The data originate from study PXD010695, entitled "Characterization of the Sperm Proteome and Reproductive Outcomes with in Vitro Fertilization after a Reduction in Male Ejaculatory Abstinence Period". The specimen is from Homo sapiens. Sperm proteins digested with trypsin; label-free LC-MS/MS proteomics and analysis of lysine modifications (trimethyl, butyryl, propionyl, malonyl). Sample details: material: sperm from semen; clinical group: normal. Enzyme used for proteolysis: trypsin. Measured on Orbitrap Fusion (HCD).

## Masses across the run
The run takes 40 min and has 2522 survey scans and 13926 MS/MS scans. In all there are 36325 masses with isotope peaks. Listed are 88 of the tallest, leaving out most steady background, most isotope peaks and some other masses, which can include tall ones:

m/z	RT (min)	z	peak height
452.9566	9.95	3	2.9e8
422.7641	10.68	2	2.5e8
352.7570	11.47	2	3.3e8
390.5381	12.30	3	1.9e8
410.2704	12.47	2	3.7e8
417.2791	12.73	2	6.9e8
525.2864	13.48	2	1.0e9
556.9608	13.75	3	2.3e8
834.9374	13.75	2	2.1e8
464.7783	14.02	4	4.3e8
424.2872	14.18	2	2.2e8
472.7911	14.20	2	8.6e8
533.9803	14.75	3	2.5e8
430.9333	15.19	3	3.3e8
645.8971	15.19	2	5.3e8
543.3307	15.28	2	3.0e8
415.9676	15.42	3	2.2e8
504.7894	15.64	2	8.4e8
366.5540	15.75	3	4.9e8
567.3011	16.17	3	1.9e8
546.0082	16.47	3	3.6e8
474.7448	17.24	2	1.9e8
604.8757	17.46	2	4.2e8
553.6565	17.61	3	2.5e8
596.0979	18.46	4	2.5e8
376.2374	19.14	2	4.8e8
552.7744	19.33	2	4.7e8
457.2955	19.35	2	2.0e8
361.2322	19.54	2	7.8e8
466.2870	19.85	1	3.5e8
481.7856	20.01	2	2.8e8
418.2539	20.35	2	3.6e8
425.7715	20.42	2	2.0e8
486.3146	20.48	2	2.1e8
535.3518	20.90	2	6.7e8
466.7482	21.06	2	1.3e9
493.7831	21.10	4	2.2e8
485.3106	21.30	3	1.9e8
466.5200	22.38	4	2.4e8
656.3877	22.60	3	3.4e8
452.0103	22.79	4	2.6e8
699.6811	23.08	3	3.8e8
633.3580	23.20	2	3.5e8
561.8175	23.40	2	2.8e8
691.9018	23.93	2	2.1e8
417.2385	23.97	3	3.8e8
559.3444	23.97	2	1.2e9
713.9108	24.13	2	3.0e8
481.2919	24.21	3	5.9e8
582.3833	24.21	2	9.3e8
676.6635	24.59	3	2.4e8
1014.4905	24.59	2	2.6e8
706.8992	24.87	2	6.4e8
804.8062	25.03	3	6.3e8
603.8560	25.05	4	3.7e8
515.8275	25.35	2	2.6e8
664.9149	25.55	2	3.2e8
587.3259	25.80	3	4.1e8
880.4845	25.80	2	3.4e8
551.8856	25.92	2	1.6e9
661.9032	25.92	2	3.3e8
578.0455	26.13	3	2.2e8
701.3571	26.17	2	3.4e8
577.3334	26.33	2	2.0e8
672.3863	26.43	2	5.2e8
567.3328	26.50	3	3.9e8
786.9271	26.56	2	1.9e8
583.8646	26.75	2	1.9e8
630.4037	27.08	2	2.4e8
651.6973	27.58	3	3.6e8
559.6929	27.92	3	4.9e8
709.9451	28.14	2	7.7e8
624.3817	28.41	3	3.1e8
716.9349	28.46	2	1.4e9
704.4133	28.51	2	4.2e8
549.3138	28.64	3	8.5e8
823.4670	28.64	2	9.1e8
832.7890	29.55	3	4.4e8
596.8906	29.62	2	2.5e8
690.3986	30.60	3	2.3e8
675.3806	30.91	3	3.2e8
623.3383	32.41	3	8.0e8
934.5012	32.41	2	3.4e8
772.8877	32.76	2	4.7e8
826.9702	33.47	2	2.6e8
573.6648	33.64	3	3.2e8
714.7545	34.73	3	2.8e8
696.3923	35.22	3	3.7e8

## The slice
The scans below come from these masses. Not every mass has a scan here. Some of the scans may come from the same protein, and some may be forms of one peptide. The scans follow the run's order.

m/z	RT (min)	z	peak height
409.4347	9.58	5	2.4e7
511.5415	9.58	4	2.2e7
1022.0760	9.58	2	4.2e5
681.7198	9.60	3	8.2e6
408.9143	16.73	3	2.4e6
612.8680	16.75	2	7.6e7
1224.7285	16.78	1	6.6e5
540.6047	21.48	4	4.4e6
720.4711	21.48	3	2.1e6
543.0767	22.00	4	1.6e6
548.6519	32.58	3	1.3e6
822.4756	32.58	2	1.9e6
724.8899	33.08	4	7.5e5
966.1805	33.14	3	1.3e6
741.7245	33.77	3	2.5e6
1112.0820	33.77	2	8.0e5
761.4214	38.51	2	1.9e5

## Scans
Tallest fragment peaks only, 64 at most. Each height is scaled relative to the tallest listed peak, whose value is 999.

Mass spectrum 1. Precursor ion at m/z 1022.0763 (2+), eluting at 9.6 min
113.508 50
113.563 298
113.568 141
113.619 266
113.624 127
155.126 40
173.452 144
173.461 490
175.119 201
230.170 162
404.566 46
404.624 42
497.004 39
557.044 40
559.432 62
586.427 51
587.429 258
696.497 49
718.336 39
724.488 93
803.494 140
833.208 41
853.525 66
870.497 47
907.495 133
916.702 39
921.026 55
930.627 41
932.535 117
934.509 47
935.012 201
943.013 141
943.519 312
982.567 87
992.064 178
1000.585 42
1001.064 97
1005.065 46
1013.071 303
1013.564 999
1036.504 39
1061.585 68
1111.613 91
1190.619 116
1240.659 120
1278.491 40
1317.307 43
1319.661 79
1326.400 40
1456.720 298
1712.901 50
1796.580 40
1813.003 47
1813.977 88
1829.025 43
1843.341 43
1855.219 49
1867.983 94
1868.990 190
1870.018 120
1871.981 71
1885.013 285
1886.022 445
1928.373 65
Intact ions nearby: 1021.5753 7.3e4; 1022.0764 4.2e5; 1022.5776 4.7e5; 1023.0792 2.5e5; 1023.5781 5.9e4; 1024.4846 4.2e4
Peak annotations:
175.119: y1
230.170: cleaved tag
559.432: a1
587.429: b1
696.497: a2
724.488: b2
803.494: y5
853.525: b3
870.497: b9 2+
932.535: y6
935.012: b10 2+
982.567: b4
1013.071: p-H2O 2+
1013.564: p-NH3 2+
1061.585: y7
1111.613: b5
1190.619: y8
1240.659: b6
1319.661: y9
1456.720: y10
Peptide candidates: {"(+229.16)-K(+229.16)HEEEEAK(+229.16)AER": "99%"}
From: Proteasome subunit alpha type-4 (PSMA4, P25789)

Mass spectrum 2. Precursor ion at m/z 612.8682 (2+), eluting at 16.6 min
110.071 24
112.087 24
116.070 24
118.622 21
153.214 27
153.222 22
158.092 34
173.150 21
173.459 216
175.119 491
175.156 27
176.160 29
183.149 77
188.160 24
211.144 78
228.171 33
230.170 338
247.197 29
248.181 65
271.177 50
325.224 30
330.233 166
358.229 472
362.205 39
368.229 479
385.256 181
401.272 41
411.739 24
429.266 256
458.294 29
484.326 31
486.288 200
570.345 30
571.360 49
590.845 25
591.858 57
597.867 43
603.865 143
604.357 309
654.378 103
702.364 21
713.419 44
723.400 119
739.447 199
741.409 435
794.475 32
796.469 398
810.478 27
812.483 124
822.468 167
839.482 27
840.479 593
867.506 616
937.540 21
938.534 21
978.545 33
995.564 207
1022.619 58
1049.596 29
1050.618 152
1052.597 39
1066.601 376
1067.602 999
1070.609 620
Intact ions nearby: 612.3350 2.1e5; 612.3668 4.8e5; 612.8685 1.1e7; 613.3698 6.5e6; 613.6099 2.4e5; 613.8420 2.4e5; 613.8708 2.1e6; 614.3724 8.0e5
Peak annotations:
112.087: immonium R-NH3
158.092: y1-NH3
175.119: y1
183.149: int. PL-CO
211.144: int. PL
230.170: cleaved tag
271.177: y2-NH3
330.233: a1
358.229: b1
368.229: y3-NH3
385.256: y3
401.272: a2
429.266: b2
458.294: a3
484.326: y4
486.288: b3
571.360: y5
603.865: p-H2O 2+
604.357: p-NH3 2+
654.378: b5
713.419: a6
723.400: b6-H2O
739.447: y7
741.409: b6
796.469: y8
812.483: a7
822.468: b7-H2O
840.479: b7
867.506: y9
937.540: b8
1022.619: a9
1050.618: b9
Peptide candidates: {"(+229.16)-QAGPASVPLR": "99%"}
From: Protein disulfide-isomerase A3 (PDIA3, P30101)

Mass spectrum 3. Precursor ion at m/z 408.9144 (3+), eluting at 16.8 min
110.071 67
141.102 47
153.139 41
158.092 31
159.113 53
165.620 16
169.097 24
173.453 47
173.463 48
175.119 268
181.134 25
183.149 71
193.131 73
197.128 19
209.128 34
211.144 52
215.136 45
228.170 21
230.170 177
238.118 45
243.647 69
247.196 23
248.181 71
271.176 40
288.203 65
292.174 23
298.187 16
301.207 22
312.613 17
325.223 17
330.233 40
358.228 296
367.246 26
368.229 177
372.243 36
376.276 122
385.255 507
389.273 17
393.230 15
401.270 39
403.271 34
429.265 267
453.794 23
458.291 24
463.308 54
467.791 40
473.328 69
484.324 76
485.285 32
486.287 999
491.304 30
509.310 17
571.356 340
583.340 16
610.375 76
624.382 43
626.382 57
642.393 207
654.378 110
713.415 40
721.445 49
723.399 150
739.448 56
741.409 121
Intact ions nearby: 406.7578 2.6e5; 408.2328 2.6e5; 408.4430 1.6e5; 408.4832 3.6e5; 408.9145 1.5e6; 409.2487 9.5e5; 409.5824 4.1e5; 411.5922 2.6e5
Same neutral mass as scan 2, in a different charge state and at about the same time. The peaks in common include scan 2's b3, b5, b6, y1, y3, y4, y5 and y7.
Peak annotations:
141.102: int. PA-CO
158.092: y1-NH3
169.097: int. PA
175.119: y1
183.149: int. PL-CO
193.131: y3 2+
197.128: int. VP
211.144: int. PL
230.170: cleaved tag
271.176: y2-NH3
288.203: y2
330.233: a1
358.228: b1
367.246: y3-H2O
368.229: y3-NH3
385.255: y3
401.270: a2
429.265: b2
458.291: a3
484.324: y4
486.287: b3
571.356: y5
583.340: b4
624.382: y6-H2O
626.382: a5
642.393: y6
654.378: b5
713.415: a6
723.399: b6-H2O
739.448: y7
741.409: b6
Peptide candidates: {"(+229.16)-QAGPASVPLR": "99%"}
From: Protein disulfide-isomerase A3 (PDIA3, P30101)

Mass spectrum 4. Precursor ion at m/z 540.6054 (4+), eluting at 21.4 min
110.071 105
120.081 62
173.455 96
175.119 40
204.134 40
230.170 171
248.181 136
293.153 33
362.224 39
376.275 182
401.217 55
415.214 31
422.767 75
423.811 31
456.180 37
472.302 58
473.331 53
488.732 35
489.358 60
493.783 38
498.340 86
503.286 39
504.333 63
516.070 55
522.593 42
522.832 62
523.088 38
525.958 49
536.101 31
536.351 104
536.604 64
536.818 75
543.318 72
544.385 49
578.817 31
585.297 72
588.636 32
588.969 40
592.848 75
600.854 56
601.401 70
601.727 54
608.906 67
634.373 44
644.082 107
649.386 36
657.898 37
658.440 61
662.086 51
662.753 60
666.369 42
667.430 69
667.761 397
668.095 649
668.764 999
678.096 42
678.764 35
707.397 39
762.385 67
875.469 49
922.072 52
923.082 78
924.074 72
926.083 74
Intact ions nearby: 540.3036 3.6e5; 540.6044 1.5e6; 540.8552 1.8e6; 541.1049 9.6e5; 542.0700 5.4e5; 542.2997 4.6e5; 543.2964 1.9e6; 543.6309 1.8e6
Peak annotations:
230.170: cleaved tag
376.275: y1
422.767: b3 2+
423.811: y3 2+
472.302: b4 2+
536.101: p-H2O 4+
536.351: p-NH3 4+
536.604: p-NH3 4+ iso1
536.818: b5 2+
544.385: y5 2+
600.854: b6 2+
601.401: y9 3+
608.906: y6 2+
658.440: y7 2+
Peptide candidates: {"(+229.16)-QK(+229.16)EVEQLIK(+229.16)K(+229.16)": "90%"}
From: Proteasome subunit alpha type-4 (PSMA4, P25789)

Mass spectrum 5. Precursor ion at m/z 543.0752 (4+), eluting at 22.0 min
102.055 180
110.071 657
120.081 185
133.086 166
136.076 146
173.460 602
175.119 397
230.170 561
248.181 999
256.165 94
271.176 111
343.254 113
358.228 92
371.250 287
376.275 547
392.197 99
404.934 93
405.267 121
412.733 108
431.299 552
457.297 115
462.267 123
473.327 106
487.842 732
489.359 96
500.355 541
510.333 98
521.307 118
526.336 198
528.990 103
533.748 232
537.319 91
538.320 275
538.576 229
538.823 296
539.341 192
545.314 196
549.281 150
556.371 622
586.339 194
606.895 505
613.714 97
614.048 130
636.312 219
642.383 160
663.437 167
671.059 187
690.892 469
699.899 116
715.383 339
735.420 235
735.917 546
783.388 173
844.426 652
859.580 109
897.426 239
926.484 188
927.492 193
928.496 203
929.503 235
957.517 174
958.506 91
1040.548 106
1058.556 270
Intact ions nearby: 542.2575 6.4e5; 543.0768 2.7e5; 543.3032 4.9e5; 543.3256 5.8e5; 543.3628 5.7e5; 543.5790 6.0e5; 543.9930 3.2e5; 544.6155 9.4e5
Peak annotations:
102.055: immonium E
110.071: immonium H
230.170: cleaved tag
358.228: b1
371.250: y5 3+
376.275: y1
404.934: y6 3+
405.267: y6 3+ iso1
431.299: y3 2+
457.297: b2
487.842: y4 2+
538.576: p-H2O 4+
538.823: p-NH3 4+
556.371: y5 2+
586.339: b3
606.895: y6 2+
663.437: y7 2+
715.383: b4
844.426: b5
957.517: b6
1040.548: b7-H2O
1058.556: b7
Peptide candidates: {"(+229.16)-QVEEELTHLQK(+229.16)K(+229.16)": "99%"}
From: Isoform 2 of Tropomyosin alpha-4 chain (TPM4, P67936-2)

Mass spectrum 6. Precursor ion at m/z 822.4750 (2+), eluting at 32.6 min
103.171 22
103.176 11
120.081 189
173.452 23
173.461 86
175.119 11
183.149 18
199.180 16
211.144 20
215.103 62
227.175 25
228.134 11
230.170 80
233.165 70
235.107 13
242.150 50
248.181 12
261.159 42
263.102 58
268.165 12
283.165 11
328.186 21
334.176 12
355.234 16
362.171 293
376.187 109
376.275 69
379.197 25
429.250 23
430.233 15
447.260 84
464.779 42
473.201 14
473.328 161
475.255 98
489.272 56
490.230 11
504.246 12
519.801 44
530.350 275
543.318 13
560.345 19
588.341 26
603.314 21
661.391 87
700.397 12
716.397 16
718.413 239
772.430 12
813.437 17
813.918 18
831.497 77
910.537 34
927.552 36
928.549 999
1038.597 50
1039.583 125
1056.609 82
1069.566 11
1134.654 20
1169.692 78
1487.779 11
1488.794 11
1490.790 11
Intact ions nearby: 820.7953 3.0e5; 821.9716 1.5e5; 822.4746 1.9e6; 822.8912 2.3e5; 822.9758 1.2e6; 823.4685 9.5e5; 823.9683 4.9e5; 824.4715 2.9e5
Peak annotations:
120.081: immonium F
183.149: int. PL-CO
199.180: int. IL-CO
211.144: int. PL
215.103: b2
227.175: int. IL
230.170: cleaved tag
233.165: int. FI-CO
235.107: int. DF-CO
242.150: int. LQ
261.159: int. FI
263.102: int. DF
268.165: int. PLG
334.176: a3
355.234: int. ILQ
362.171: b3
376.187: int. DFI
376.275: y1
447.260: a4
464.779: y7 2+
473.328: y2
475.255: b4
489.272: int. DFIL
530.350: y3
560.345: a5
588.341: b5
661.391: y4
716.397: b6
718.413: y5
831.497: y6
928.549: y7
1039.583: y8-NH3
1056.609: y8
1169.692: y9
Peptide candidates: {"VDFILQPLGMGPK(+229.16)": "99%"}
From: Carboxypeptidase Z (CPZ, Q66K79)

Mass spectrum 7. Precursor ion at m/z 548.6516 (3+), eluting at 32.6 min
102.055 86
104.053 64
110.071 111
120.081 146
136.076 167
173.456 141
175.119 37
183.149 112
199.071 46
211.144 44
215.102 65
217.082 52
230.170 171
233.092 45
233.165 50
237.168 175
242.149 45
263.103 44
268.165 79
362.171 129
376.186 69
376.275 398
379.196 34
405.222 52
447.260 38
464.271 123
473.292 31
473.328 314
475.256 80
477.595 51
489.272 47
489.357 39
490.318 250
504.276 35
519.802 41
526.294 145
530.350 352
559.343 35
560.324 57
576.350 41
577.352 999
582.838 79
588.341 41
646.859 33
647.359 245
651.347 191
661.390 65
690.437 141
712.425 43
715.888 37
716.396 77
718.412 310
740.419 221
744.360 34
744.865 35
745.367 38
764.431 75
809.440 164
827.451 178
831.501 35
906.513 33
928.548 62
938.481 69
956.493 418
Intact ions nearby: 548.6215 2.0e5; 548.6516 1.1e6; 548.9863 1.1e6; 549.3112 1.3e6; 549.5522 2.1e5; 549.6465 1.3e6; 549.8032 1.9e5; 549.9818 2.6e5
Same neutral mass as scan 6, in a different charge state and at about the same time. The peaks in common include that scan's b6, y1, y2, y3, y4, y5, y6 and y7.
Peak annotations:
104.053: immonium M
120.081: immonium F
215.102: b2
230.170: cleaved tag
237.168: y2 2+
268.165: int. PLG
362.171: b3
376.186: int. DFI
376.275: y1
447.260: a4
473.328: y2
475.256: b4
489.272: int. DFIL
530.350: y3
588.341: b5
661.390: y4
716.396: b6
718.412: y5
764.431: y12-NH3 2+
831.501: y6
928.548: y7
Peptide candidates: {"VDFILQPLGMGPK(+229.16)": "99%"}
From: Carboxypeptidase Z (CPZ, Q66K79)

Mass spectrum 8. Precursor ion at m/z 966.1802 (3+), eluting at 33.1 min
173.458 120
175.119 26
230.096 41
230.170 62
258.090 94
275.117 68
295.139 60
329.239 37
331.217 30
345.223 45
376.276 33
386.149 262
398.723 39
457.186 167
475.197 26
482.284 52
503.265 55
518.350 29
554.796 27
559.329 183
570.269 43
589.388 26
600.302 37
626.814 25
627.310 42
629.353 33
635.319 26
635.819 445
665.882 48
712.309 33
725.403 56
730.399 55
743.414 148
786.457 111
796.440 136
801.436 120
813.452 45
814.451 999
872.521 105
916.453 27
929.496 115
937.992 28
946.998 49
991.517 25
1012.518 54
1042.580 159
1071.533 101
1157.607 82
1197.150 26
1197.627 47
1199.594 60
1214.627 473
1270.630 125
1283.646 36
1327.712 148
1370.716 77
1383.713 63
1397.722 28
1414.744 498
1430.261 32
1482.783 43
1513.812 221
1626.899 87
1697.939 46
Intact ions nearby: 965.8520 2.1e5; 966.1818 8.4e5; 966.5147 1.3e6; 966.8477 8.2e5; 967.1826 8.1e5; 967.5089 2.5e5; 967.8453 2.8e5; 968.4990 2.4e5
Peak annotations:
175.119: y1
230.096: int. PC(+57.02)-CO
230.170: cleaved tag
258.090: int. PC(+57.02)
329.239: b1
345.223: y3
386.149: int. PC(+57.02)Q
457.186: int. APC(+57.02)Q
482.284: y4
559.329: b3
570.269: int. PC(+57.02)QAL
629.353: y5
725.403: b5-H2O
730.399: y6
743.414: b5
786.457: a6
796.440: b6-H2O
801.436: y7
814.451: b6
929.496: y8
1042.580: y9
1071.533: b8
1157.607: y10
1199.594: b9
1214.627: y11
1270.630: b10
1327.712: y12
1383.713: b11
1397.722: y13-NH3
1414.744: y13
1482.783: b12
1513.812: y14
1626.899: y15
1697.939: y16
Peptide candidates: {"(+229.16)-VTEPSAPC(+57.02)QALVSIGDLQATFHGIR": "99%"}
From: Serine/threonine-protein phosphatase 6 regulatory subunit 1 (PPP6R1, Q9UPN7)

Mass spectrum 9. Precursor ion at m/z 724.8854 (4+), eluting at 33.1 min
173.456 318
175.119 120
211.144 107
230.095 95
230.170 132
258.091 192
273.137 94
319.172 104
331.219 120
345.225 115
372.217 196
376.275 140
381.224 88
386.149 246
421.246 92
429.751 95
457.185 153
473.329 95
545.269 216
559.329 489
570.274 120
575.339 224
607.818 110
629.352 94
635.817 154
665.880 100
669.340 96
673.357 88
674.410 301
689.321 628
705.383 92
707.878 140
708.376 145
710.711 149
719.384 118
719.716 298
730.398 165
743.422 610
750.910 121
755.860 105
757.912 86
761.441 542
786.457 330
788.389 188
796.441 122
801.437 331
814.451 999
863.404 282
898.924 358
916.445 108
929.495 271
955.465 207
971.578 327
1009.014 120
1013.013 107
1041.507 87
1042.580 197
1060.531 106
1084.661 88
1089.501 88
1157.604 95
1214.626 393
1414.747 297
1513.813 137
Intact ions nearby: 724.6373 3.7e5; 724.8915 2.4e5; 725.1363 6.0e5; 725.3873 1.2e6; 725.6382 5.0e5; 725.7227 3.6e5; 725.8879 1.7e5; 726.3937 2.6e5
Same neutral mass as scan 8, in a different charge state and at about the same time. Recurring here: that scan's y6, y7, y8, y9, y10, y11, y13 and y14.
Peak annotations:
175.119: y1
230.170: cleaved tag
345.225: y3
386.149: int. PC(+57.02)Q
457.185: int. APC(+57.02)Q
559.329: b3
570.274: int. PC(+57.02)QAL
607.818: y11 2+
629.352: y5
669.340: int. PC(+57.02)QALV
707.878: y13 2+
708.376: y13 2+ iso1
730.398: y6
786.457: a6
796.441: b6-H2O
801.437: y7
814.451: b6
929.495: y8
1042.580: y9
1157.604: y10
1214.626: y11
1414.747: y13
1513.813: y14
Peptide candidates: {"(+229.16)-VTEPSAPC(+57.02)QALVSIGDLQATFHGIR": "98%"}
From: Serine/threonine-protein phosphatase 6 regulatory subunit 1 (PPP6R1, Q9UPN7)

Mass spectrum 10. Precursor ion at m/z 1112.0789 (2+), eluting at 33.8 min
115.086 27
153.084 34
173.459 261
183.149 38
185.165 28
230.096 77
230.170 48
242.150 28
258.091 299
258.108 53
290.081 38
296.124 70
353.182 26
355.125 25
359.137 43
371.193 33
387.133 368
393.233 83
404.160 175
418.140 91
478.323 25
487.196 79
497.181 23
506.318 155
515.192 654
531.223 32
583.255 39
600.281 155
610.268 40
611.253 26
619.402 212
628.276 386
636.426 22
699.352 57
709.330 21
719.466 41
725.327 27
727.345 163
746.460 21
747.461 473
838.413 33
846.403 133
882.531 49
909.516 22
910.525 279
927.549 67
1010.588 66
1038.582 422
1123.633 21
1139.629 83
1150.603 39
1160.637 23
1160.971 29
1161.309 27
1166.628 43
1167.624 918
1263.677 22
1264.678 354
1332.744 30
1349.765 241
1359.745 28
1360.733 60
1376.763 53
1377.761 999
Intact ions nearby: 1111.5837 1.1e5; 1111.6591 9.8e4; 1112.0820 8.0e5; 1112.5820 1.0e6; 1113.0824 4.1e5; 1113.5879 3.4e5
Peak annotations:
230.096: int. PC(+57.02)-CO
230.170: cleaved tag
242.150: int. LQ
258.091: int. PC(+57.02)
258.108: int. QE
290.081: int. C(+57.02)E
353.182: int. EQL-H2O
371.193: int. EQL
387.133: int. PC(+57.02)E
393.233: b1
418.140: int. C(+57.02)EQ
478.323: a2
506.318: b2
515.192: int. PC(+57.02)EQ
531.223: int. C(+57.02)EQL
619.402: b3
628.276: int. PC(+57.02)EQL
719.466: a4
725.327: int. PIPC(+57.02)EQ
727.345: int. PC(+57.02)EQLV
747.461: b4
846.403: y7
882.531: a5
910.525: b5
1010.588: a6
1038.582: b6
1139.629: a7
1150.603: b7-NH3
1167.624: b7
1264.678: b8
1349.765: a9
1359.745: b9-H2O
1360.733: b9-NH3
1377.761: b9
Peptide candidates: {"(+229.16)-YLLQYQEPIPC(+57.02)EQLVT": "99%"}
From: Proteasome subunit alpha type-4 (PSMA4, P25789)

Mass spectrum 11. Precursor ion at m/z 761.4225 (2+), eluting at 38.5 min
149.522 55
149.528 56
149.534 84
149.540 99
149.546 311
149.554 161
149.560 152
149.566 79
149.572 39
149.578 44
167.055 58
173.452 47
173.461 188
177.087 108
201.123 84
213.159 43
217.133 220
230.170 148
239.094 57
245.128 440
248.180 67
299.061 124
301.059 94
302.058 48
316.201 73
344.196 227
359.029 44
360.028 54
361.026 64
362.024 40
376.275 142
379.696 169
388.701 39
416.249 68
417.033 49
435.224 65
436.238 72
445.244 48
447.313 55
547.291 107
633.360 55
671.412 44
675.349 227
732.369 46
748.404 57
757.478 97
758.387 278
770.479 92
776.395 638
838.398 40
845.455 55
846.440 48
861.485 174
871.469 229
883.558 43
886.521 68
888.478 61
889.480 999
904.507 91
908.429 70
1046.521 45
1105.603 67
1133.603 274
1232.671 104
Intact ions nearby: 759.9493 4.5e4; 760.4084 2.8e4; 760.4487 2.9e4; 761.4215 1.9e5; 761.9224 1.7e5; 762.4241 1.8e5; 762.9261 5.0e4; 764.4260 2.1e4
Peak annotations:
177.087: y2
230.170: cleaved tag
344.196: int. PFV
416.249: b1
547.291: b2
633.360: y6
675.349: b3
748.404: a4
758.387: b4-H2O
776.395: b4
861.485: a5
871.469: b5-H2O
889.480: b5
1105.603: a7
1133.603: b7
1232.671: b8
Peptide candidates: {"(+229.16)-WMQTIPFVLSA": "99%"}
From: Carboxypeptidase Z (CPZ, Q66K79)

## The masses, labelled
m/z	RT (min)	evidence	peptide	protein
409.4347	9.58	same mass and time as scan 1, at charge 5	(+229.16)-K(+229.16)HEEEEAK(+229.16)AER	PSMA4
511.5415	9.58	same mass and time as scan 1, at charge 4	(+229.16)-K(+229.16)HEEEEAK(+229.16)AER	PSMA4
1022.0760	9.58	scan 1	(+229.16)-K(+229.16)HEEEEAK(+229.16)AER	PSMA4
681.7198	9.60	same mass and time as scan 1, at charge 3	(+229.16)-K(+229.16)HEEEEAK(+229.16)AER	PSMA4
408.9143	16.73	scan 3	(+229.16)-QAGPASVPLR	PDIA3
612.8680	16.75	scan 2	(+229.16)-QAGPASVPLR	PDIA3
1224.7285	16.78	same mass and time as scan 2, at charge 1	(+229.16)-QAGPASVPLR	PDIA3
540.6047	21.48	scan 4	(+229.16)-QK(+229.16)EVEQLIK(+229.16)K(+229.16)	PSMA4
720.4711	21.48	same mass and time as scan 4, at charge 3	(+229.16)-QK(+229.16)EVEQLIK(+229.16)K(+229.16)	PSMA4
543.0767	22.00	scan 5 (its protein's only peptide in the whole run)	(+229.16)-QVEEELTHLQK(+229.16)K(+229.16)	TPM4 (rests on one peptide)
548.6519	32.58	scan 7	VDFILQPLGMGPK(+229.16)	CPZ
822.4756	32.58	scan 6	VDFILQPLGMGPK(+229.16)	CPZ
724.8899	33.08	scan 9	(+229.16)-VTEPSAPC(+57.02)QALVSIGDLQATFHGIR	PPP6R1
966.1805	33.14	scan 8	(+229.16)-VTEPSAPC(+57.02)QALVSIGDLQATFHGIR	PPP6R1
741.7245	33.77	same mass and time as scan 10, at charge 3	(+229.16)-YLLQYQEPIPC(+57.02)EQLVT	PSMA4
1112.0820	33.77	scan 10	(+229.16)-YLLQYQEPIPC(+57.02)EQLVT	PSMA4
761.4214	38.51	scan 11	(+229.16)-WMQTIPFVLSA	CPZ

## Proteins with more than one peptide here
- Scans 1, 4 and 10: 3 peptides of Proteasome subunit alpha type-4 (PSMA4, P25789). These scans cover residues 97-112 and 230-249 of its 261 residues.
- Scans 6, 7 and 11: 2 peptides of Carboxypeptidase Z (CPZ, Q66K79). These scans cover residues 367-377 and 577-589 of its 652 residues.